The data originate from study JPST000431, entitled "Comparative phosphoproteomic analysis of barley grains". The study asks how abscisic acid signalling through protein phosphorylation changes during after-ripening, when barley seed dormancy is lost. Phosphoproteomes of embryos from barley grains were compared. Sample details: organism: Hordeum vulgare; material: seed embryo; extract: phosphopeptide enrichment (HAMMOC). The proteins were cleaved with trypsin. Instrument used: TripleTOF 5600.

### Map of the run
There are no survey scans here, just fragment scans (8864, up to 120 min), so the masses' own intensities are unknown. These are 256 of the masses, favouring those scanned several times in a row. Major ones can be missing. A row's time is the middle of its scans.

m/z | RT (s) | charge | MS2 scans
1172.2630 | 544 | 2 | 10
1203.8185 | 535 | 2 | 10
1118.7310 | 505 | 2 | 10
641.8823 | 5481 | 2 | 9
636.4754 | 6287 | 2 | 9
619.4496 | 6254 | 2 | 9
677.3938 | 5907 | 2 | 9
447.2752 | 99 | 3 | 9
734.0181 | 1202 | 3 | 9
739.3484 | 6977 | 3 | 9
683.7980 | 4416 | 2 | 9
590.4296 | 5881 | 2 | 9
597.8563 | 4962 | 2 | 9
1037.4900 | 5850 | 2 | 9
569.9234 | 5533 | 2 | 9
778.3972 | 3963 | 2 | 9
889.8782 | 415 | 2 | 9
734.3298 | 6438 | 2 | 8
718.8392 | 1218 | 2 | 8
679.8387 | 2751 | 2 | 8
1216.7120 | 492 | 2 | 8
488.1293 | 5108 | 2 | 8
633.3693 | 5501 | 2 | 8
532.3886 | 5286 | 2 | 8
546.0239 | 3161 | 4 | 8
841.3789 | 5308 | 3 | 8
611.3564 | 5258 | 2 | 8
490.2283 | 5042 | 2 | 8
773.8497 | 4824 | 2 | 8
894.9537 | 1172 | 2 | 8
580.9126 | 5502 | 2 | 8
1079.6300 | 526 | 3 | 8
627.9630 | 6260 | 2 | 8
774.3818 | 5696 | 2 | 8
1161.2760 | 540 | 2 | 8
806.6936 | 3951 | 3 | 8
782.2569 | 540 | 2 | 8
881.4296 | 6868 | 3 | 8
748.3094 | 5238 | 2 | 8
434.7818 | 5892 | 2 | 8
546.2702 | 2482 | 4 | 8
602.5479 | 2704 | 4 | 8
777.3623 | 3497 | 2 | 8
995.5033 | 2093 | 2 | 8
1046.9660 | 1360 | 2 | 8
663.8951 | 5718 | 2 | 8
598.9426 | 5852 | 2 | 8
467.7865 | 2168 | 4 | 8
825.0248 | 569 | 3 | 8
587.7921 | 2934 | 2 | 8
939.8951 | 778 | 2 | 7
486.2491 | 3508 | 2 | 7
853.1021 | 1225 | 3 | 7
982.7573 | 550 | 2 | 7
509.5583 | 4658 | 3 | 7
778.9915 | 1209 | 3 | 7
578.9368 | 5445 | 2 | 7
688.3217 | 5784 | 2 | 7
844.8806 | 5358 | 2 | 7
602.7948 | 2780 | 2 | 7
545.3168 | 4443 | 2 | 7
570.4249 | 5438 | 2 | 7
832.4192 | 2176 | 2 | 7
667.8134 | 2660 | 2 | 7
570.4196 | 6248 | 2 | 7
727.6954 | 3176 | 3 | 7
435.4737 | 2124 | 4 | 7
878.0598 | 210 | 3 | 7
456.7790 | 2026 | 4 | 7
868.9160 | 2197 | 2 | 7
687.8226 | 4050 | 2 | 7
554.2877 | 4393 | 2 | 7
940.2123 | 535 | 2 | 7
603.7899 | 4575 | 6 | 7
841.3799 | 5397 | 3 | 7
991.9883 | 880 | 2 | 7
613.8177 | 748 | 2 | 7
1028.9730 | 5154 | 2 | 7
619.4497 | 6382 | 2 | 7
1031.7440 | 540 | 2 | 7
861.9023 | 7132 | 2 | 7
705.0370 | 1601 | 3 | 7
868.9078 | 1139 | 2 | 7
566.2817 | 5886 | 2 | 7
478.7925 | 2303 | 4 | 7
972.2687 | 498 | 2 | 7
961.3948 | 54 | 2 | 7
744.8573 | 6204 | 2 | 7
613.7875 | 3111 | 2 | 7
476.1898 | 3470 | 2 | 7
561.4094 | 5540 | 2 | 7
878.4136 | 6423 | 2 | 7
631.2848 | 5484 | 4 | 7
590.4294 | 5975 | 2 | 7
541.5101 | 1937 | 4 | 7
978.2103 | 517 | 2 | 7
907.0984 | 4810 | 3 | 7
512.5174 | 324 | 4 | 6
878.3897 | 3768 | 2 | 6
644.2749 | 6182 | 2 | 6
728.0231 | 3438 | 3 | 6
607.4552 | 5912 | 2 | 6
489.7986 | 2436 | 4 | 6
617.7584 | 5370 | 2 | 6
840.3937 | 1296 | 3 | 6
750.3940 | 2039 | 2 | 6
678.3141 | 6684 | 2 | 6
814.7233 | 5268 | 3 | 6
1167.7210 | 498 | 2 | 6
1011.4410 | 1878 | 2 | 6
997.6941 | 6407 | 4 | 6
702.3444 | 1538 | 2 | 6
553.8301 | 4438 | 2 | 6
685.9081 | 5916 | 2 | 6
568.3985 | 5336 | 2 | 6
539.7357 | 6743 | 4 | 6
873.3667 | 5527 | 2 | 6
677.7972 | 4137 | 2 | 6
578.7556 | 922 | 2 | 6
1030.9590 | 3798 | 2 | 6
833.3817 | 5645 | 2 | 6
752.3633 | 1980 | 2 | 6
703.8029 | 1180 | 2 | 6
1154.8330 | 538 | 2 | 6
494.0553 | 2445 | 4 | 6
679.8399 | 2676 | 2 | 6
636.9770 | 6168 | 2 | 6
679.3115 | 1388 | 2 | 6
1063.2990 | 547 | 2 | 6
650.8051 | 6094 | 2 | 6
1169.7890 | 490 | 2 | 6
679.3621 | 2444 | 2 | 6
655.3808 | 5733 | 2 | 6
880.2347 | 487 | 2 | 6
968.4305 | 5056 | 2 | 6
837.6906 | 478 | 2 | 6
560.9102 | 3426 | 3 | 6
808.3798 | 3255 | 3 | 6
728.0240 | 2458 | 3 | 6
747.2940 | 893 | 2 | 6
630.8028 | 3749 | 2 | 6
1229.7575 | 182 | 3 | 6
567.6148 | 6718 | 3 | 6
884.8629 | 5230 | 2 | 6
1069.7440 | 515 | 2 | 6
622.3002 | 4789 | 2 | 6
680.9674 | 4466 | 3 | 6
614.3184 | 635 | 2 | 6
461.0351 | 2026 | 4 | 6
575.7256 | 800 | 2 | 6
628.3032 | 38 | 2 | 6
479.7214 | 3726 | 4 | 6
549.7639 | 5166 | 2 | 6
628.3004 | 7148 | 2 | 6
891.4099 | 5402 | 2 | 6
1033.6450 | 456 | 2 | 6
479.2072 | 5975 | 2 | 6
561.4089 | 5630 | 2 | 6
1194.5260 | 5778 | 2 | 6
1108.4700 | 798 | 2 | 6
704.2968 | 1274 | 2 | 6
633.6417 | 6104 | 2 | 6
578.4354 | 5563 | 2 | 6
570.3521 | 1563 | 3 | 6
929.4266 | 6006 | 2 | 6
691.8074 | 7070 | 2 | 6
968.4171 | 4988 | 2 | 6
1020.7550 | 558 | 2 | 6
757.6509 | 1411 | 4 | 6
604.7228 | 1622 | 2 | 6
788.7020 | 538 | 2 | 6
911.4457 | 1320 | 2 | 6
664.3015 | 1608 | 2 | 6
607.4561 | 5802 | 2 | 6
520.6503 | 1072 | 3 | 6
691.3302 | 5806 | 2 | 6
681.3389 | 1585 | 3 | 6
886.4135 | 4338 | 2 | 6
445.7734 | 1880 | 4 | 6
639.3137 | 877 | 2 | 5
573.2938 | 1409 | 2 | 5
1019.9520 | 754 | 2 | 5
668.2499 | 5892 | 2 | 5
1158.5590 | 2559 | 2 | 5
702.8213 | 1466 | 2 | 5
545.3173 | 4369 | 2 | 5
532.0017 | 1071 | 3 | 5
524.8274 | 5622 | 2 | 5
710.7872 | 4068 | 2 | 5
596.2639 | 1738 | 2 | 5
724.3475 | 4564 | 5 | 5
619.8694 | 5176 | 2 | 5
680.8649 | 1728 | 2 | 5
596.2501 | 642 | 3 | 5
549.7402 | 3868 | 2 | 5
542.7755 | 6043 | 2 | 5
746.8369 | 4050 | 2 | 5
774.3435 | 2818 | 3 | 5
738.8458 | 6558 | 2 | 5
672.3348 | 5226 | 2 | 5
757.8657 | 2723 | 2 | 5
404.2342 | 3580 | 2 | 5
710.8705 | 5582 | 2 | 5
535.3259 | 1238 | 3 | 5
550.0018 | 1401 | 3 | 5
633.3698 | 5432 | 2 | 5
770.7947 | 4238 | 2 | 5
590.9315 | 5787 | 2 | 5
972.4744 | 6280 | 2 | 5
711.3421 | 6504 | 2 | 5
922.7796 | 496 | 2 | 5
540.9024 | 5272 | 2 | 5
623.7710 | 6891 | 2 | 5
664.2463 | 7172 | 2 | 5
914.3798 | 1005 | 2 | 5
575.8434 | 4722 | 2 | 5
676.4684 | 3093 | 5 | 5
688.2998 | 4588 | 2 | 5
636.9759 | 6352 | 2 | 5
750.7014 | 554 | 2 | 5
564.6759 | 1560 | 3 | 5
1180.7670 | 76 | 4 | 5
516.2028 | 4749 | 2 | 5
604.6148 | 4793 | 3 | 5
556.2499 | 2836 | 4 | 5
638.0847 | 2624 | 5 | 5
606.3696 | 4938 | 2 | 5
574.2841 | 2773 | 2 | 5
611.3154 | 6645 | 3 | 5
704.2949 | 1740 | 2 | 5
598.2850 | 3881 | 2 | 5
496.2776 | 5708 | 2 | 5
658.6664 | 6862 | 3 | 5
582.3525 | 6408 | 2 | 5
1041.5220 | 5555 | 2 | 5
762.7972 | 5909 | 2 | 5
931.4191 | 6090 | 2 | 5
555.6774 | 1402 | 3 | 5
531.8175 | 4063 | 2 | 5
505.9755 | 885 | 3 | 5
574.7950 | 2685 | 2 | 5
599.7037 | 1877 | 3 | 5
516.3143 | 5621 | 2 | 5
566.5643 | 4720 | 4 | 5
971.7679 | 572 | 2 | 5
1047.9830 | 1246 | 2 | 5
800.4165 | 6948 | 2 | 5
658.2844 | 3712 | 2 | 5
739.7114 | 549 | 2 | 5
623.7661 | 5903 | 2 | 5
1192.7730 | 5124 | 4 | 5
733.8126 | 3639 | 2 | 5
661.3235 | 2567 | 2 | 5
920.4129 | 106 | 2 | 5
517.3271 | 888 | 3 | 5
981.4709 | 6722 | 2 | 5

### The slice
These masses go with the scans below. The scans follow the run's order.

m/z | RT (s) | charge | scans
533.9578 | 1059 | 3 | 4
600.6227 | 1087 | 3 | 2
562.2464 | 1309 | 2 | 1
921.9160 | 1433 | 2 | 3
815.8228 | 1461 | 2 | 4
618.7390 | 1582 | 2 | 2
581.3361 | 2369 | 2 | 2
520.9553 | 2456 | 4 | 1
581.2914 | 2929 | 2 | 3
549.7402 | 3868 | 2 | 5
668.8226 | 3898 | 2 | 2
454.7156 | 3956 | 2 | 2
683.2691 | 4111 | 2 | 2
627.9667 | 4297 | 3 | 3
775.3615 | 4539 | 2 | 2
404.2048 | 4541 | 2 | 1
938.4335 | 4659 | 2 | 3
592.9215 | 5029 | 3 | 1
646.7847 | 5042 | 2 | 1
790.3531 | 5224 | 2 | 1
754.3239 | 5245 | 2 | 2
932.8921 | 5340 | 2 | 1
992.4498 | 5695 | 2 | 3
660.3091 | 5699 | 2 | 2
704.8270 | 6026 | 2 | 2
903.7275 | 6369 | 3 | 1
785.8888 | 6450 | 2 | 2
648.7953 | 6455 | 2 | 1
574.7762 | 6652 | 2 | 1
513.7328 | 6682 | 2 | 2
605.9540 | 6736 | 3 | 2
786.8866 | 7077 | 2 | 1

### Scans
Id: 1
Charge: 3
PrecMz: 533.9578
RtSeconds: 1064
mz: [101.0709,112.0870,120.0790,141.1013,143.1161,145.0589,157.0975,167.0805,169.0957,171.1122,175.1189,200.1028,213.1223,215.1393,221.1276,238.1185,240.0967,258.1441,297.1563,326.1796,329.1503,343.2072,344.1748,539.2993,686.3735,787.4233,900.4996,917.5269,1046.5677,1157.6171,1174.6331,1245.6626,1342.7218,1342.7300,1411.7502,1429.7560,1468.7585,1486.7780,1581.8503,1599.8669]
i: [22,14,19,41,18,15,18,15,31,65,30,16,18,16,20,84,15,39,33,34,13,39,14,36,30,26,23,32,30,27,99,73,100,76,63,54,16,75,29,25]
Top candidate: LGSPAQELTFGRPAR
How sure: 0.99
Identified fragments: y1 = 175.12; y3 = 343.21; y8 = 917.53; y9 = 1046.57; y10 = 1174.63; y11 = 1245.66; y12 = 1342.72; y13 = 1429.76; y14 = 1486.78; b2 = 171.11; b3 = 258.14; y3-NH3 = 326.18; y5-NH3 = 539.30; y6-NH3 = 686.37; y7-NH3 = 787.42; y8-NH3 = 900.50; y10-NH3 = 1157.62; y13-H2O = 1411.75; y14-H2O = 1468.76; a2 = 143.12; internal-PA-CO = 141.10; internal-GS = 145.06; internal-PA = 169.10; internal-AQ = 200.10; internal-LT = 215.14; internal-PAQ = 297.16; Q immonium = 101.07; R-NH3 immonium = 112.09; F immonium = 120.08

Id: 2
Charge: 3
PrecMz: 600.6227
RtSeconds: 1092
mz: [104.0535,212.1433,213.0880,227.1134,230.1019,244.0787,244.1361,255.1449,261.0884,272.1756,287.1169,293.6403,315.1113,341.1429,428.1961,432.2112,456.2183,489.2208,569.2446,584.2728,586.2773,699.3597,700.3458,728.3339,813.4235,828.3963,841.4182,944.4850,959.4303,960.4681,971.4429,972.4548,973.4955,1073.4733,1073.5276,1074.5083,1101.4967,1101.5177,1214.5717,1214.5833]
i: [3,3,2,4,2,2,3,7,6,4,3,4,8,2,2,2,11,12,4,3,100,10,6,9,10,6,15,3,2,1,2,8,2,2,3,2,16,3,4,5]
Top candidate: SRPDQSGLMELPGC(cam)PR
How sure: 0.99
Identified fragments: y2 = 272.18; y4 = 489.22; y5 = 586.28; y5²⁺ = 293.64; y6 = 699.36; y7 = 828.40; y8 = 959.43; b2 = 244.14; b4 = 456.22; b5 = 584.27; b7 = 728.33; b8 = 841.42; b9 = 972.45; b10 = 1101.50; b11 = 1214.58; y2-NH3 = 255.14; y5-NH3 = 569.24; b2-NH3 = 227.11; a8 = 813.42; internal-PD = 213.09; internal-ME = 261.09; internal-PGC(cam) = 315.11; internal-PDQ = 341.14; internal-LPGC(cam) = 428.20; M immonium = 104.05

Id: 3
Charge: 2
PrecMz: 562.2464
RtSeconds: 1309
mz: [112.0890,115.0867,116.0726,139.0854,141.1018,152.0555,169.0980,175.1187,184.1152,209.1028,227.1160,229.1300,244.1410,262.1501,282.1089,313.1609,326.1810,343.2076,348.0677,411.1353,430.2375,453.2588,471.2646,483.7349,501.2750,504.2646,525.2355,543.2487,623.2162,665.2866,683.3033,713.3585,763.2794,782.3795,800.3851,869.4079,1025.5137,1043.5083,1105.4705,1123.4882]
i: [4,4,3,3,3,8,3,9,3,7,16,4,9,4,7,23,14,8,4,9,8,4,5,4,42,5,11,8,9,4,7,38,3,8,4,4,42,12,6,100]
Top candidate: SRS(ph)PDASPAR
How sure: 0.99
Identified fragments: y1 = 175.12; y3 = 343.21; y4 = 430.24; y5 = 501.28; y7 = 713.36; b2 = 244.14; b3 = 411.14; b5 = 623.22; y2-NH3 = 229.13; y3-NH3 = 326.18; y8-H3PO4 = 782.38; b2-NH3 = 227.12; b3-H3PO4 = 313.16; b5-H3PO4 = 525.24; b7-H3PO4 = 683.30; b7-H2O = 763.28; parent = 1123.49; internal-PA-CO = 141.10; internal-PA = 169.10

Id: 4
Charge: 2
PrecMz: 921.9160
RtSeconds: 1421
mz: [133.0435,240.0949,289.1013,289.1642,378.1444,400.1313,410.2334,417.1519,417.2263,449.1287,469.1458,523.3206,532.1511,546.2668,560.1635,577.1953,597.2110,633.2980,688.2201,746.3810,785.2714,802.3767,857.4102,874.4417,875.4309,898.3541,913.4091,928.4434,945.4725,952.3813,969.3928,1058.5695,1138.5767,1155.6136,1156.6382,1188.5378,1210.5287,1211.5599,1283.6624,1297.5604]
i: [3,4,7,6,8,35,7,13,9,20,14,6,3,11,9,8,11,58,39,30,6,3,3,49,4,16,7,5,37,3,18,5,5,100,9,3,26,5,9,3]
Top candidate: (pyro)-QQC(cam)C(cam)QPLAQISEQNR
How sure: 0.99
Identified fragments: y2 = 289.16; y3 = 417.23; y4 = 546.27; y5 = 633.30; y6 = 746.38; y7 = 874.44; y8 = 945.47; y9 = 1058.57; y10 = 1155.61; y11 = 1283.66; y13²⁺ = 802.38; b2 = 240.09; b3 = 400.13; b4 = 560.16; b5 = 688.22; b6 = 785.27; b7 = 898.35; b8 = 969.39; b10 = 1210.53; b11 = 1297.56; y7-NH3 = 857.41; y8-NH3 = 928.44; y10-NH3 = 1138.58; b8-NH3 = 952.38; parent-NH3²⁺ = 913.41; internal-QC(cam)C(cam) = 449.13; C(cam) immonium = 133.04

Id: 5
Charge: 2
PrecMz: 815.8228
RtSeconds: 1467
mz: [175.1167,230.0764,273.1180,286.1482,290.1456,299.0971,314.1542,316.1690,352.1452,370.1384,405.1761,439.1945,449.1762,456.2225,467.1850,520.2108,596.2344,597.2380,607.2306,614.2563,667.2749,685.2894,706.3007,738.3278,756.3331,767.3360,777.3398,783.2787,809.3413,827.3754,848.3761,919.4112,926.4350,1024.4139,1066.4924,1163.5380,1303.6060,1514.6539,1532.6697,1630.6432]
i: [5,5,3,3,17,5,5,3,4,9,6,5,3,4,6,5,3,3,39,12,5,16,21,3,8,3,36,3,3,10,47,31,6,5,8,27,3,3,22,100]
Top candidate: DGGAS(ph)PFAAAVSDDDR
How sure: 0.98
Identified fragments: y1 = 175.12; y2 = 290.15; y3 = 405.18; y5 = 607.23; y6 = 706.30; y7 = 777.34; y8 = 848.38; y9 = 919.41; y10 = 1066.49; y11 = 1163.54; b3 = 230.08; b8 = 783.28; b11 = 1024.41; y2-NH3 = 273.12; y13-H3PO4 = 1303.61; b5-H3PO4 = 370.14; b6-H3PO4 = 467.19; b7-H3PO4 = 614.26; b8-H3PO4 = 685.29; b9-H3PO4 = 756.33; b10-H3PO4 = 827.38; b11-H3PO4 = 926.44; parent = 1630.64

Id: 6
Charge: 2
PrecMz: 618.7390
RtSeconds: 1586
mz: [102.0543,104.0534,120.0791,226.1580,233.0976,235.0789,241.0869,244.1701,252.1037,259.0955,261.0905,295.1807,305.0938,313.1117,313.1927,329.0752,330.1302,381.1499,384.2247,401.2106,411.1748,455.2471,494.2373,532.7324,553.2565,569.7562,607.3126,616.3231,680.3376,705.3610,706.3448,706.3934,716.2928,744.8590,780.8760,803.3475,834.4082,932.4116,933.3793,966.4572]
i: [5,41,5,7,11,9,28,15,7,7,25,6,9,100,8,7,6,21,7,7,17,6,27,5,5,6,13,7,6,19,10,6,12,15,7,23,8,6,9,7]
Top candidate: (ac)-MMESYAAS(ph)PK
How sure: 0.99
Identified fragments: y2 = 244.17; y6 = 716.29; y7 = 803.35; b2 = 305.09; y3-H3PO4 = 313.19; y4-H3PO4 = 384.22; y7-H3PO4 = 705.36; y8-H3PO4 = 834.41; parent-H3PO4²⁺ = 569.76; E immonium = 102.05; M immonium = 104.05

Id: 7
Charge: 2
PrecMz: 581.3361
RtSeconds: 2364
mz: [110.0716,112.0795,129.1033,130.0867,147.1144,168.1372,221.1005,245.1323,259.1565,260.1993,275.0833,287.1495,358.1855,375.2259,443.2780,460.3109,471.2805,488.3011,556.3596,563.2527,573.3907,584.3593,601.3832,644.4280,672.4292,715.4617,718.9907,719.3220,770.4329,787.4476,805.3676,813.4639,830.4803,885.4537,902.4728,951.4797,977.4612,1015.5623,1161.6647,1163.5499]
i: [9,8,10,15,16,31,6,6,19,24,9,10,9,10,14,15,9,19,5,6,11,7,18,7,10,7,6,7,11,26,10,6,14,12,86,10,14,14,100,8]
Top candidate: RFALLADDLK
How sure: 0.98
Identified fragments: y1 = 147.11; y2 = 260.20; y3 = 375.23; b4 = 488.30; b5 = 601.38; b6 = 672.43; b7 = 787.45; b8 = 902.47; b9 = 1015.56; y1-H2O = 129.10; y1-NH3 = 130.09; b2-NH3 = 287.15; b3-NH3 = 358.19; b4-NH3 = 471.28; b5-NH3 = 584.36; b7-NH3 = 770.43; b8-NH3 = 885.45; a5 = 573.39; a6 = 644.43; parent = 1161.66

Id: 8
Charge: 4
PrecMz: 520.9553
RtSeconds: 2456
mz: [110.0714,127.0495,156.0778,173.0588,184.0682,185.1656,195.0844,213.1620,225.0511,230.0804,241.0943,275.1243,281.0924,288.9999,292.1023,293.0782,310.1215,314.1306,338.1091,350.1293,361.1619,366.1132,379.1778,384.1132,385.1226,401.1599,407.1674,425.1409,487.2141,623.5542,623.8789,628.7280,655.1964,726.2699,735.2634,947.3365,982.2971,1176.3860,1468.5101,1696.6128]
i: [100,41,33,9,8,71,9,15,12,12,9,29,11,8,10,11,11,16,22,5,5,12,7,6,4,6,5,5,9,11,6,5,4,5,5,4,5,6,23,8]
Top candidate: VIGDGGNPDGHDDDDDGHHH
How sure: 0.90
Identified fragments: y1 = 156.08; y4 = 487.21; y8 = 947.34; y11²⁺ = 628.73; y13 = 1468.51; y16 = 1696.61; y18³⁺ = 623.55; b2 = 213.16; y6-H2O²⁺ = 350.13; a2 = 185.17; internal-GD = 173.06; internal-GDG = 230.08; internal-PDGH = 407.17; H immonium = 110.07

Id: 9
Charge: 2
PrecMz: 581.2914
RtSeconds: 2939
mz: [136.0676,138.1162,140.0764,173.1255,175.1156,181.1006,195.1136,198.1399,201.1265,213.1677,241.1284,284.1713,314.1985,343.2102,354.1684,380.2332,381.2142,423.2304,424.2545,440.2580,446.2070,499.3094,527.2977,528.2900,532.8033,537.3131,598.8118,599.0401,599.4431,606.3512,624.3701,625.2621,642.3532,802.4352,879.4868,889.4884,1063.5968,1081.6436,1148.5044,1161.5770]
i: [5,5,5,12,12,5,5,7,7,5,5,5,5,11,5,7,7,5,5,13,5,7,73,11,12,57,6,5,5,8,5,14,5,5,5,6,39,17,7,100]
Top candidate: SITRS(ph)PPPAR
How sure: 0.95
Identified fragments: y1 = 175.12; y3 = 343.21; y4 = 440.26; y5 = 537.31; b2 = 201.13; b5 = 625.26; y4-NH3 = 423.23; b5-H3PO4 = 527.30; b9-H3PO4 = 889.49; a2 = 173.13; parent = 1161.58; internal-PP = 195.11

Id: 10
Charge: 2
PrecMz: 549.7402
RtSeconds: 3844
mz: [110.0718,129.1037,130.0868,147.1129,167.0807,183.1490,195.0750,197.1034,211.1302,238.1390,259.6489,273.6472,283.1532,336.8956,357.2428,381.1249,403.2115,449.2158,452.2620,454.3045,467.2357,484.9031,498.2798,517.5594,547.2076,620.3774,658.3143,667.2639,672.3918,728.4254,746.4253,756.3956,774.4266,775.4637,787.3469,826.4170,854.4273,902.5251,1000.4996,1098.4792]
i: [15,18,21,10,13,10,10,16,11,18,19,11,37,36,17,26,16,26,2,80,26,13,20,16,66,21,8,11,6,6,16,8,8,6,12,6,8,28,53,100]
Top candidate: GRS(ph)PS(ph)PPLK
How sure: 0.99
Identified fragments: y1 = 147.11; y3 = 357.24; y4 = 454.30; b3 = 381.12; y1-H2O = 129.10; y1-NH3 = 130.09; y6-H3PO4 = 620.38; b2-NH3 = 197.10; b3-H3PO4 = 283.15; b5-H3PO4 = 547.21; parent = 1098.48

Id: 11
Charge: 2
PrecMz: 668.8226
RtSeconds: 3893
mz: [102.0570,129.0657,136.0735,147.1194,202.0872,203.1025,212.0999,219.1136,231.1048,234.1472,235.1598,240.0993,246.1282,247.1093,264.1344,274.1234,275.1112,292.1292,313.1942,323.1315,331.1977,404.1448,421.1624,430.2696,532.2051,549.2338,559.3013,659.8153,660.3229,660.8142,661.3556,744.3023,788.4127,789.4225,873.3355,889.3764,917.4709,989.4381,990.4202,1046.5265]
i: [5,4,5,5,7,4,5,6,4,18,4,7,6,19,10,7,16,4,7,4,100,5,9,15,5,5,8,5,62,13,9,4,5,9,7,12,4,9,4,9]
Top candidate: QYEQQTEVPSK
How sure: 0.99
Identified fragments: y2 = 234.15; y3 = 331.20; y4 = 430.27; y5 = 559.30; y7 = 788.41; b2 = 292.13; b4 = 549.23; b2-H2O = 274.12; b3-NH3 = 404.14; b4-NH3 = 532.21; b7-H2O = 889.38; b8-NH3 = 989.44; a2 = 264.13; parent-H2O²⁺ = 659.82; Y immonium = 136.07

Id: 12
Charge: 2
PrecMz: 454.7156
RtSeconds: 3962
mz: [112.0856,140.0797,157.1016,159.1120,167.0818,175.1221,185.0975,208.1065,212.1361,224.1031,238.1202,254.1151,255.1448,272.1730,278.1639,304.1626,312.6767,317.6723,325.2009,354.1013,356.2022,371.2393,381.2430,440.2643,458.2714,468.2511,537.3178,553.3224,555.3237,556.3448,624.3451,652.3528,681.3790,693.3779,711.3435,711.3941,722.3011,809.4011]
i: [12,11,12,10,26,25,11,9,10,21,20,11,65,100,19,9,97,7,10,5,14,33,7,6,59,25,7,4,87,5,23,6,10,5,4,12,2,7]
Top candidate: VSS(ph)PSVPR
How sure: 0.95
Identified fragments: y1 = 175.12; y2 = 272.17; y3 = 371.24; y4 = 458.27; y5 = 555.32; y5²⁺ = 278.16; b3 = 354.10; y2-NH3 = 255.14; y4-H2O = 440.26; y5-H2O = 537.32; y6-H3PO4 = 624.35; y6-H3PO4²⁺ = 312.68; a2 = 159.11; R-NH3 immonium = 112.09

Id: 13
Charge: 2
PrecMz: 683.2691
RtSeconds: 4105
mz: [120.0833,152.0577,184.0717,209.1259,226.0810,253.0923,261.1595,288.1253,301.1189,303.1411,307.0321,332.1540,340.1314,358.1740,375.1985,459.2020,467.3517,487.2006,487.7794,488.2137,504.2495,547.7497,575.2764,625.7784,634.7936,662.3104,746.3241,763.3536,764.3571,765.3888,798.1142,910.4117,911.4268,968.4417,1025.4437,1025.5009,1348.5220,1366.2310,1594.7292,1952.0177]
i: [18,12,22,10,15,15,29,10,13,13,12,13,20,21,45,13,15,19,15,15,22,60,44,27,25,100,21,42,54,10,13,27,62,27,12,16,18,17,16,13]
Top candidate: SS(ph)SGGFTSAENGGK
How sure: 0.35
Lower-ranked matches: S(ph)SSGGFTSAENGGK, probability 0.30; SSS(ph)GGFTSAENGGK, probability 0.30
Identified fragments, taking the likeliest candidate: y3 = 261.16; y4 = 375.20; y5 = 504.25; y6 = 575.28; y7 = 662.31; y8 = 763.35; y9 = 910.41; y4-NH3 = 358.17; y8-NH3 = 746.32; y12-NH3²⁺ = 547.75; b4-H3PO4 = 301.12; F immonium = 120.08

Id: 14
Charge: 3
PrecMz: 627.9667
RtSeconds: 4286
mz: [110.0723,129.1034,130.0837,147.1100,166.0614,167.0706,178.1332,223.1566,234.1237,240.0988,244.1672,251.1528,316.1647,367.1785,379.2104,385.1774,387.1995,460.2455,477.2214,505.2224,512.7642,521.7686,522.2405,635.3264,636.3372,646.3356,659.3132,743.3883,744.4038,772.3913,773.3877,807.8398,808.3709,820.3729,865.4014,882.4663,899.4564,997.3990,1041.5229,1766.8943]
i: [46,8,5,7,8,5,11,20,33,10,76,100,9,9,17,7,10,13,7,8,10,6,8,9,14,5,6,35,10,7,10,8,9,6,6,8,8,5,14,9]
Top candidate: LHQQQHLSS(ph)PSVSEPK
How sure: 0.55
Lower-ranked matches: LHQQQHLS(ph)SPSVSEPK, probability 0.45
Identified fragments, taking the likeliest candidate: y1 = 147.11; y2 = 244.17; y4 = 460.25; y6 = 646.34; y7 = 743.39; b2 = 251.15; b3 = 379.21; b5 = 635.33; b6 = 772.39; y1-H2O = 129.10; y1-NH3 = 130.08; y9-H3PO4 = 899.46; b9-H3PO4 = 1041.52; a2 = 223.16; internal-HQQQ = 522.24; H immonium = 110.07

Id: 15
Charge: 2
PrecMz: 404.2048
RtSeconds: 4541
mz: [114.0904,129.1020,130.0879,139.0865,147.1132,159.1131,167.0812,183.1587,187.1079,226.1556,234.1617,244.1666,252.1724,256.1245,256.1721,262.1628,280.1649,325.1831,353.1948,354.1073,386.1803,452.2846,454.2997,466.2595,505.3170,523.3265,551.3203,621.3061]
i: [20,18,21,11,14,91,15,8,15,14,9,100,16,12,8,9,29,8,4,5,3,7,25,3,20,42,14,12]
Top candidate: SVS(ph)PLPK
How sure: 0.99
Identified fragments: y1 = 147.11; y2 = 244.17; y4 = 454.30; y5 = 621.31; b2 = 187.11; b3 = 354.11; y1-H2O = 129.10; y1-NH3 = 130.09; y2-H2O = 226.16; y5-H3PO4 = 523.33; y5-H3PO4²⁺ = 262.16; a2 = 159.11

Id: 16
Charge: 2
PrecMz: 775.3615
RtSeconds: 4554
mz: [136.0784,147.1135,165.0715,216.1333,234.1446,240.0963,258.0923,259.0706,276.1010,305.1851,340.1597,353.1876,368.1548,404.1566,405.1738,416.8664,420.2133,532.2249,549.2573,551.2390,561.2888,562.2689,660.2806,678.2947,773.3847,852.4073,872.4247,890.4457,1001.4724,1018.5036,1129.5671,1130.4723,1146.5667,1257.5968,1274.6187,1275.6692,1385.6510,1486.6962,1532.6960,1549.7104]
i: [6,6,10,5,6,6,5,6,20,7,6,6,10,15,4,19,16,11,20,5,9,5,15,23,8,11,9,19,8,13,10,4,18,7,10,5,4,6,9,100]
Top candidate: M(ox)QQQQLVEEDASK
How sure: 0.99
Identified fragments: y1 = 147.11; y2 = 234.14; y3 = 305.19; y4 = 420.21; y5 = 549.26; y6 = 678.29; y8 = 890.45; y9 = 1018.50; y10 = 1146.57; y11 = 1274.62; b2 = 276.10; b3 = 404.16; b4 = 532.22; b5 = 660.28; b7 = 872.42; b8 = 1001.47; y2-H2O = 216.13; y11-NH3 = 1257.60; y12-NH3 = 1385.65; b2-H2O = 258.09; b2-NH3 = 259.07; b3-CH4SO = 340.16; parent = 1549.71

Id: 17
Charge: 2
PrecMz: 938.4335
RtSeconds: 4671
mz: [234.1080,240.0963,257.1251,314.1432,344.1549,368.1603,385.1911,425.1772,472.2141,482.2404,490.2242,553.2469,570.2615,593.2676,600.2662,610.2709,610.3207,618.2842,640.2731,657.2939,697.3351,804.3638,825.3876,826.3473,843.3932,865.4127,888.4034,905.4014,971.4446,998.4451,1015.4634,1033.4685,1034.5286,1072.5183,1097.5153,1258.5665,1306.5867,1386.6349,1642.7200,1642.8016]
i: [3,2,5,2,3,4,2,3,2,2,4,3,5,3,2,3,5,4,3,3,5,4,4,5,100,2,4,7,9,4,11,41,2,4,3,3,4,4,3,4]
Top candidate: QQQGQSFTQPQQQQSQ
How sure: 0.99
Identified fragments: y2 = 234.11; y4 = 490.22; y5 = 618.28; y7 = 843.39; y8 = 971.44; y11 = 1306.59; b2 = 257.13; b5 = 570.26; b6 = 657.29; b7 = 804.36; b8 = 905.40; b9 = 1033.47; b11 = 1258.57; b12 = 1386.63; y3-H2O = 344.15; y4-H2O = 472.21; y5-H2O = 600.27; y7-H2O = 825.39; b2-NH3 = 240.10; b3-NH3 = 368.16; b4-NH3 = 425.18; b6-NH3 = 640.27; b9-H2O = 1015.46; internal-QQG = 314.14

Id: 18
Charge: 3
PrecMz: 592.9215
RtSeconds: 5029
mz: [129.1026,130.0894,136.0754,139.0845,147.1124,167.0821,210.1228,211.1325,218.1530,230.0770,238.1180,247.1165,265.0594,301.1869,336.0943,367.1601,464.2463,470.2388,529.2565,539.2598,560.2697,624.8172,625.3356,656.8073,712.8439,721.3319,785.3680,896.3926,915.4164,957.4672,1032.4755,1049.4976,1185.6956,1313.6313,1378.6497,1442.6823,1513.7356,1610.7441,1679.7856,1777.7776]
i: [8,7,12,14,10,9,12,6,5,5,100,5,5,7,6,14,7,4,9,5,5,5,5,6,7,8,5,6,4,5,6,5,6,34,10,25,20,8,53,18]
Top candidate: S(ph)PAEPTRDESVYM(ox)AK
How sure: 0.90
Identified fragments: y1 = 147.11; y2 = 218.15; y11²⁺ = 656.81; y12²⁺ = 721.33; b2 = 265.06; b3 = 336.09; y1-H2O = 129.10; y3-CH4SO = 301.19; y4-CH4SO = 464.25; y11-CH4SO²⁺ = 624.82; b2-H3PO4 = 167.08; b3-H3PO4 = 238.12; b4-H3PO4 = 367.16; parent-H3PO4³⁺ = 560.27; Y immonium = 136.08

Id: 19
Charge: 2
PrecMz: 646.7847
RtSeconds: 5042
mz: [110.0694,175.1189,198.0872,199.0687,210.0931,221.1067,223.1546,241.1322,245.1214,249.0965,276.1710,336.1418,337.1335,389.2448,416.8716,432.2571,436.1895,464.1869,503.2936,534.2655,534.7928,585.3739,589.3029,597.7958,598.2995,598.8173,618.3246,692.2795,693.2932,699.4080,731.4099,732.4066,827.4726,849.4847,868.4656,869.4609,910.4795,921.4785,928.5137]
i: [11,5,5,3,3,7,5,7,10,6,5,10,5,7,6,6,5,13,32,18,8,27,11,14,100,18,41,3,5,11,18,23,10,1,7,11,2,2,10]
Top candidate: AGS(ph)EHIDAGLSR
How sure: 0.99
Identified fragments: y1 = 175.12; y4 = 432.26; y5 = 503.29; y6 = 618.32; y7 = 731.41; y8 = 868.47; y2-NH3 = 245.12; b3-H3PO4 = 198.09; b5-H3PO4 = 464.19; parent-H3PO4²⁺ = 597.80; H immonium = 110.07

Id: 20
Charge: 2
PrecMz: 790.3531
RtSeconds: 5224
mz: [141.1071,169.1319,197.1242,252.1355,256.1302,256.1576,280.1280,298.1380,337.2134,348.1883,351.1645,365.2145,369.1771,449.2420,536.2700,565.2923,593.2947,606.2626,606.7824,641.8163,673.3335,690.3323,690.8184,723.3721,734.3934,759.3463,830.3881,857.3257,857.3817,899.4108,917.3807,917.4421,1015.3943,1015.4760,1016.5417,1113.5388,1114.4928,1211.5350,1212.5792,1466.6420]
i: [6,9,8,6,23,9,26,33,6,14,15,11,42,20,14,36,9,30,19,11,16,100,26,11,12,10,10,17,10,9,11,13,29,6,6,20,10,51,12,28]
Top candidate: (ac)-ASPAPVSAS(ph)PGSSSQK
How sure: 0.98
Identified fragments: y4 = 449.24; y5 = 536.27; y6 = 593.29; y7 = 690.33; y8 = 857.33; y10 = 1015.39; y11 = 1114.49; y12 = 1211.54; y12²⁺ = 606.26; y15 = 1466.64; b3 = 298.14; b4 = 369.18; b6 = 565.29; b8 = 723.37; y9-H3PO4 = 830.39; y10-H3PO4 = 917.44; y12-H3PO4 = 1113.54; b3-H2O = 280.13; b4-H2O = 351.16; internal-SPA = 256.13; internal-PAPV = 365.21

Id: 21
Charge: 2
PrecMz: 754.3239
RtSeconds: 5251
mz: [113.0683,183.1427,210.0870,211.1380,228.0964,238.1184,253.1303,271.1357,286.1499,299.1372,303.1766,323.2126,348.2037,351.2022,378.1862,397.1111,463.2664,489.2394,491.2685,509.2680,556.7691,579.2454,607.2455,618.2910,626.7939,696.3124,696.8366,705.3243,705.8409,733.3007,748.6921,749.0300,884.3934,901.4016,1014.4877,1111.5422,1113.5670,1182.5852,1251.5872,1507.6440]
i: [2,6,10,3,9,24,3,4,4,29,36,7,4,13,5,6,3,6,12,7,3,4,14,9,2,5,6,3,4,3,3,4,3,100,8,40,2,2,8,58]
Top candidate: ASS(ph)APIPADEADQR
How sure: 0.70
Lower-ranked matches: AS(ph)SAPIPADEADQR, probability 0.30
Identified fragments, taking the likeliest candidate: y2 = 303.18; y4 = 489.24; y5 = 618.29; y6 = 733.30; y8 = 901.40; y9 = 1014.49; y10 = 1111.54; y11 = 1182.59; b4 = 397.11; b6 = 607.25; y2-NH3 = 286.15; y12-H3PO4 = 1251.59; b3-H3PO4 = 228.10; b4-H3PO4 = 299.14; b6-H3PO4 = 509.27; parent-H3PO4²⁺ = 705.32; parent = 1507.64

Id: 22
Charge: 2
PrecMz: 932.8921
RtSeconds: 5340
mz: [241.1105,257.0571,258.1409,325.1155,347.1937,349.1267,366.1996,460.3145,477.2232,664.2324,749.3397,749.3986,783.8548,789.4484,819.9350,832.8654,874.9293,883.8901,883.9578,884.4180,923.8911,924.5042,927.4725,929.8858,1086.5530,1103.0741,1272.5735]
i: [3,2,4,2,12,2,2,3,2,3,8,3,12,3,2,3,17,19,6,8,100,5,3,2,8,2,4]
Top candidate: EAS(ph)PQADC(cam)HSEIIAEK
How sure: 0.90
Identified fragments: y3 = 347.19; y7 = 789.45; y11 = 1272.57; y13²⁺ = 749.34; y14²⁺ = 832.87; b6 = 664.23; y2-H2O = 258.14; y14-H3PO4²⁺ = 783.85; parent-H3PO4²⁺ = 883.89; parent-H2O²⁺ = 923.89

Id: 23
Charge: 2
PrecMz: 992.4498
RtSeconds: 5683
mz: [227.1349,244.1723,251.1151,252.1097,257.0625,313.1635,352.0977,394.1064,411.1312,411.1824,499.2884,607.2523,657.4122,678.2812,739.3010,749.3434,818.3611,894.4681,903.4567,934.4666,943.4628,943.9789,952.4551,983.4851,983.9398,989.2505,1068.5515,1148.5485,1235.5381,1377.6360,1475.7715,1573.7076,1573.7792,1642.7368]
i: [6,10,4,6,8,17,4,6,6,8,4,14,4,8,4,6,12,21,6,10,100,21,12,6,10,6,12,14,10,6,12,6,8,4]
Top candidate: SRS(ph)PVAASPVVNGEAAS(ph)PK
How sure: 0.65
Lower-ranked matches: S(ph)RSPVAASPVVNGEAAS(ph)PK, probability 0.10; SRS(ph)PVAAS(ph)PVVNGEAASPK, probability 0.10; another sequence or form, probability 0.15
Identified fragments, taking the likeliest candidate: y7 = 739.30; y11 = 1148.55; y14 = 1377.64; y16 = 1573.78; b3 = 411.13; b5 = 607.25; b7 = 749.34; b16 = 1573.71; y2-NH3 = 227.13; b3-H3PO4 = 313.16; b3-NH3 = 394.11; b8-H2O = 818.36; b16-H3PO4 = 1475.77; b17-H3PO4 = 1642.74; parent-H3PO4²⁺ = 943.46; parent-NH3²⁺ = 983.94

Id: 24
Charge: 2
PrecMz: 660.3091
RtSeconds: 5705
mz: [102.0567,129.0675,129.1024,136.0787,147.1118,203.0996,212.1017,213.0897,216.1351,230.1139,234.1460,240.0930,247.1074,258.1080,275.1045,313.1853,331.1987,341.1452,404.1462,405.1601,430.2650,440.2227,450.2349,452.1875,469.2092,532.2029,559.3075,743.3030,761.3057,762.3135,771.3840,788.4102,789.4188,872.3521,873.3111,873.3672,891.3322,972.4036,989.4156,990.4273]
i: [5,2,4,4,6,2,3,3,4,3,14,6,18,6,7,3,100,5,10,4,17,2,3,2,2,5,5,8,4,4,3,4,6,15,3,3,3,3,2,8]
Against scan 11, this peptide measures about 17.03 Da lighter. Shared peaks include that scan's y2, y3, y4, y5 and y7. Shifted by that mass: scan 11's b2 to 275.10, b4 to 532.20.
Top candidate: (pyro)-QYEQQTEVPSK
How sure: 0.99
Identified fragments: y1 = 147.11; y2 = 234.15; y3 = 331.20; y4 = 430.27; y5 = 559.31; y7 = 788.41; b2 = 275.10; b3 = 404.15; b4 = 532.20; b6 = 761.31; b8 = 989.42; y1-H2O = 129.10; y2-H2O = 216.14; y3-H2O = 313.19; y7-NH3 = 771.38; y8-NH3²⁺ = 450.23; b6-H2O = 743.30; b7-H2O = 872.35; b7-NH3 = 873.31; b8-NH3 = 972.40; a2 = 247.11; internal-QT-H2O = 212.10; internal-QT = 230.11; internal-EQ = 258.11

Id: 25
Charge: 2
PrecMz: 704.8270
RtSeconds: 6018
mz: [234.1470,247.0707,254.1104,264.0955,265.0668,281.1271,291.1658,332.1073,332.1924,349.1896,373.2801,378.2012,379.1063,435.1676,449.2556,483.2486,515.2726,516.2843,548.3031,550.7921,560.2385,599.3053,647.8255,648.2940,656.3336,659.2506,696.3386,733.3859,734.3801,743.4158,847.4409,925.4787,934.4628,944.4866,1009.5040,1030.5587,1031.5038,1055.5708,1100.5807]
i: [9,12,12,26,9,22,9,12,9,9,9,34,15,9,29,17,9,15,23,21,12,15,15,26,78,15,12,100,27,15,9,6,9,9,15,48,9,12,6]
Top candidate: NPS(ph)PSIGQVASGSK
How sure: 0.90
Identified fragments: y2 = 234.15; y3 = 291.17; y4 = 378.20; y6 = 548.30; y8 = 733.39; y11 = 1030.56; b3 = 379.11; b3-H3PO4 = 281.13; b6-NH3 = 659.25

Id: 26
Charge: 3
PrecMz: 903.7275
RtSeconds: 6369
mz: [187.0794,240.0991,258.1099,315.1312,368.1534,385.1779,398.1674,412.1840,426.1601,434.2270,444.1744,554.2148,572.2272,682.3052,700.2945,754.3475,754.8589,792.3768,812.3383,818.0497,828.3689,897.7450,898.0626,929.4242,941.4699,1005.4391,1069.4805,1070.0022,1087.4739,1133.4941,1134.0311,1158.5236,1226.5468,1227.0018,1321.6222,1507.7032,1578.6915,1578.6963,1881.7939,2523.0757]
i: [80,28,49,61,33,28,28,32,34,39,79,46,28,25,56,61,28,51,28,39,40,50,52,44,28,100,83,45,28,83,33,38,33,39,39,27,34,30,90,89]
Top candidate: DAAGQ(deam)QQQTAMAGEYAGTHGTEATGEK
How sure: 0.98
Identified fragments: y4 = 434.23; y8 = 792.38; y9 = 929.42; y12 = 1158.52; y13 = 1321.62; y15²⁺ = 754.35; y16 = 1578.70; y19 = 1881.79; y20²⁺ = 1005.44; y21²⁺ = 1069.48; y22²⁺ = 1133.49; y24²⁺ = 1226.55; y25 = 2523.08; b3 = 258.11; b4 = 315.13; b5 = 444.17; b6 = 572.23; b7 = 700.29; b3-H2O = 240.10; b5-H2O = 426.16; b6-H2O = 554.21; parent-NH3³⁺ = 898.06

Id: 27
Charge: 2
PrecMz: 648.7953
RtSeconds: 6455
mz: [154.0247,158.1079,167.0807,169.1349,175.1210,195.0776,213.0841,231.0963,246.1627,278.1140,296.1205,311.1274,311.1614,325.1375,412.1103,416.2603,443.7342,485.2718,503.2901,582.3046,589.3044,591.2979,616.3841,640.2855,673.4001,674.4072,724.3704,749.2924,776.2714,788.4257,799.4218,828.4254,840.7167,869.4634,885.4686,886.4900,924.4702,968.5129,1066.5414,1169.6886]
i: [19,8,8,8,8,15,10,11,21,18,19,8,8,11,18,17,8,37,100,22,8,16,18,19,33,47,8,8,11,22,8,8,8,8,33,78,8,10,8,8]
Top candidate: ETT(ph)PDGISAVAR
How sure: 0.98
Identified fragments: y1 = 175.12; y4 = 416.26; y5 = 503.29; y6 = 616.38; y7 = 673.40; y8 = 788.43; y9 = 885.47; b2 = 231.10; b3 = 412.11; y10-H3PO4 = 968.51; b2-H2O = 213.08; b7-H2O = 776.27; parent-NH3²⁺ = 640.29

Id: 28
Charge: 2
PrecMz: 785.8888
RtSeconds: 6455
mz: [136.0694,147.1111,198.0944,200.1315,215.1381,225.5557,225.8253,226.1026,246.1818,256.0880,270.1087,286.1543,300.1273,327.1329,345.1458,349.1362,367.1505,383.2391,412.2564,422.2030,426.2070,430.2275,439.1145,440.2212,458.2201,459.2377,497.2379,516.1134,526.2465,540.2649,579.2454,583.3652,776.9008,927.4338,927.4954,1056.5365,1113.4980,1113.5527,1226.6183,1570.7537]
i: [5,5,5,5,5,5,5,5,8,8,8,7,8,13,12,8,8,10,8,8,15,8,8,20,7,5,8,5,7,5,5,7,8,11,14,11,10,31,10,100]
Top candidate: GDATLGEGASESLHVK
How sure: 0.99
Identified fragments: y1 = 147.11; y2 = 246.18; y3 = 383.24; y5 = 583.37; y9 = 927.50; y10 = 1056.54; y11 = 1113.55; y12 = 1226.62; b4 = 345.15; b5 = 458.22; b4-H2O = 327.13; b5-H2O = 440.22; b6-H2O = 497.24; a5 = 430.23

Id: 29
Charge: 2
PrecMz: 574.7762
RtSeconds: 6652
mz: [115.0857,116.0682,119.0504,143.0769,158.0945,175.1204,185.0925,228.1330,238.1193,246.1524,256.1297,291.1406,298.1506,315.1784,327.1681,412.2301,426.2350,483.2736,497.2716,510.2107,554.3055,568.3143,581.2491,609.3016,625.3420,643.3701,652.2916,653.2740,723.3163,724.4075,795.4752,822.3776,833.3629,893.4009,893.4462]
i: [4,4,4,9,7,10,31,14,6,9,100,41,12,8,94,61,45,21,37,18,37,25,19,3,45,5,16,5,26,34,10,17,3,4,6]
Top candidate: (ac)-AAAAVAAAPS(ph)AR
How sure: 0.99
Identified fragments: y1 = 175.12; y2 = 246.15; y4 = 510.21; y5 = 581.25; y6 = 652.29; y7 = 723.32; y8 = 822.38; b2 = 185.09; b3 = 256.13; b4 = 327.17; b5 = 426.24; b6 = 497.27; b7 = 568.31; y1-NH3 = 158.09; y3-H3PO4 = 315.18; y4-H3PO4 = 412.23; y5-H3PO4 = 483.27; y6-H3PO4 = 554.31; y7-H3PO4 = 625.34; y8-H3PO4 = 724.41; b3-H2O = 238.12; a3 = 228.13

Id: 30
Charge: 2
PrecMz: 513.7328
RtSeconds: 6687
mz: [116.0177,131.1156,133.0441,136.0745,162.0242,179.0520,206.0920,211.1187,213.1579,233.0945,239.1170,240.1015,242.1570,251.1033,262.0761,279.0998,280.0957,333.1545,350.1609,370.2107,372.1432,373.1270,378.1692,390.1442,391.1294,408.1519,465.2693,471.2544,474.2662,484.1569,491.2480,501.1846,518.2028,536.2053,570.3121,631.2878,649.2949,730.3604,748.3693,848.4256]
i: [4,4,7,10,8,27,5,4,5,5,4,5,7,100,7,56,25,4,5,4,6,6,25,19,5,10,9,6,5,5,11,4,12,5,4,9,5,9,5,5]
Top candidate: DYVLQQTC(cam)
How sure: 0.99
Identified fragments: y1 = 179.05; y2 = 280.10; y3 = 408.15; y4 = 536.21; y5 = 649.29; y6 = 748.37; b2 = 279.10; b3 = 378.17; b4 = 491.25; b7 = 848.43; y3-H2O = 390.14; y3-NH3 = 391.13; y4-H2O = 518.20; y5-H2O = 631.29; y6-H2O = 730.36; a2 = 251.10; internal-VL = 213.16; internal-LQQ = 370.21; internal-LQQT = 471.25; C(cam) immonium = 133.04; Y immonium = 136.07

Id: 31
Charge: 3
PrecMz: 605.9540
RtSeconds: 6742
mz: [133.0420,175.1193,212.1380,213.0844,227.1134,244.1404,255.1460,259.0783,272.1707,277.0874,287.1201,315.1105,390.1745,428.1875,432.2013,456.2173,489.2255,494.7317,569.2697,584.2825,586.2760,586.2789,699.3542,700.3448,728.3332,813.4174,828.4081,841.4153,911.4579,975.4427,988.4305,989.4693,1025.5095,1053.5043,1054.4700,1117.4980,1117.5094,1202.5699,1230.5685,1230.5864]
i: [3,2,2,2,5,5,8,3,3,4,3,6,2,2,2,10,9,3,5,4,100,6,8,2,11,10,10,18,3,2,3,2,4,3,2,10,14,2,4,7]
Compared with scan 2, this peptide measures about 15.99 Da heavier. The peaks in common include scan 2's b5, b7, b8, y2, y4, y5, y6 and y7. Moved by the same mass: scan 2's b10 to 1117.50, b11 to 1230.59, y8 to 975.44.
Top candidate: SRPDQSGLM(ox)ELPGC(cam)PR
How sure: 0.99
Identified fragments: y1 = 175.12; y2 = 272.17; y3 = 432.20; y4 = 489.23; y5 = 586.28; y6 = 699.35; y7 = 828.41; y8 = 975.44; b2 = 244.14; b4 = 456.22; b5 = 584.28; b7 = 728.33; b8 = 841.42; b9²⁺ = 494.73; b10 = 1117.50; b11 = 1230.59; y2-NH3 = 255.15; b2-NH3 = 227.11; b10-CH4SO = 1053.50; a8 = 813.42; internal-M(ox)E = 277.09; internal-PGC(cam) = 315.11; C(cam) immonium = 133.04

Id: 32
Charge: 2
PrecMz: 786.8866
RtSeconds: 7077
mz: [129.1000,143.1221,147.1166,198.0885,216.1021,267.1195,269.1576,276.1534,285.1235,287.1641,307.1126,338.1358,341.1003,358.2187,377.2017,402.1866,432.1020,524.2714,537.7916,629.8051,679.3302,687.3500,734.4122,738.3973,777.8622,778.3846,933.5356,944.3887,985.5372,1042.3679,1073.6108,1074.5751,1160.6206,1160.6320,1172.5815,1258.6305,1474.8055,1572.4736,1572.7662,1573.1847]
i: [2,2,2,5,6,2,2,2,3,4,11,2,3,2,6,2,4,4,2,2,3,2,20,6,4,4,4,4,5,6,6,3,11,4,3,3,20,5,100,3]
Top candidate: GSAVSAS(ph)AKPLFTEK
How sure: 0.50
Lower-ranked matches: GSAVS(ph)ASAKPLFTEK, probability 0.50
Identified fragments, taking the likeliest candidate: y2 = 276.15; y3 = 377.20; y4 = 524.27; y6 = 734.41; y8 = 933.54; y11 = 1258.63; y11²⁺ = 629.81; y12²⁺ = 679.33; b3 = 216.10; y1-H2O = 129.10; y10-H3PO4 = 1073.61; y11-H3PO4 = 1160.63; b3-H2O = 198.09; parent-NH3²⁺ = 778.38; parent = 1572.77

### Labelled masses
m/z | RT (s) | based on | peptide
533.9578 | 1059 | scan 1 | LGSPAQELTFGRPAR
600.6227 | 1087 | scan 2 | SRPDQSGLMELPGC(cam)PR
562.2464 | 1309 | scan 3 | SRS(ph)PDASPAR
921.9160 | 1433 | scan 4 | (pyro)-QQC(cam)C(cam)QPLAQISEQNR
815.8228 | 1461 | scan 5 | DGGAS(ph)PFAAAVSDDDR
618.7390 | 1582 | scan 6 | (ac)-MMESYAAS(ph)PK
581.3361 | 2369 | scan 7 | RFALLADDLK
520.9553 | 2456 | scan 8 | VIGDGGNPDGHDDDDDGHHH
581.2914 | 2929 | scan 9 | SITRS(ph)PPPAR
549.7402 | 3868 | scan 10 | GRS(ph)PS(ph)PPLK
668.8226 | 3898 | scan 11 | QYEQQTEVPSK
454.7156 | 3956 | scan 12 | VSS(ph)PSVPR
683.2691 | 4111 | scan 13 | SS(ph)SGGFTSAENGGK (site uncertain)
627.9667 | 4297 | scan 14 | LHQQQHLSS(ph)PSVSEPK (site uncertain)
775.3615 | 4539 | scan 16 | M(ox)QQQQLVEEDASK
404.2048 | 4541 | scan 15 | SVS(ph)PLPK
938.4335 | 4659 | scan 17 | QQQGQSFTQPQQQQSQ
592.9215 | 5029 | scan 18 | S(ph)PAEPTRDESVYM(ox)AK
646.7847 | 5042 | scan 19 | AGS(ph)EHIDAGLSR
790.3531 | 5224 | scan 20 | (ac)-ASPAPVSAS(ph)PGSSSQK
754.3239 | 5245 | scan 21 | ASS(ph)APIPADEADQR (site uncertain)
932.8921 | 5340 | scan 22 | EAS(ph)PQADC(cam)HSEIIAEK
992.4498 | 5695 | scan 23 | SRS(ph)PVAASPVVNGEAAS(ph)PK (site uncertain)
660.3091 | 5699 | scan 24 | (pyro)-QYEQQTEVPSK
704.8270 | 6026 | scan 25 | NPS(ph)PSIGQVASGSK
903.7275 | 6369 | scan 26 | DAAGQ(deam)QQQTAMAGEYAGTHGTEATGEK
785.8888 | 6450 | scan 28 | GDATLGEGASESLHVK
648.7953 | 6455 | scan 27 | ETT(ph)PDGISAVAR
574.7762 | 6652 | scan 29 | (ac)-AAAAVAAAPS(ph)AR
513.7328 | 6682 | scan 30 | DYVLQQTC(cam)
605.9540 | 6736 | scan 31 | SRPDQSGLM(ox)ELPGC(cam)PR
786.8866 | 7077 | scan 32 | GSAVSAS(ph)AKPLFTEK (site uncertain)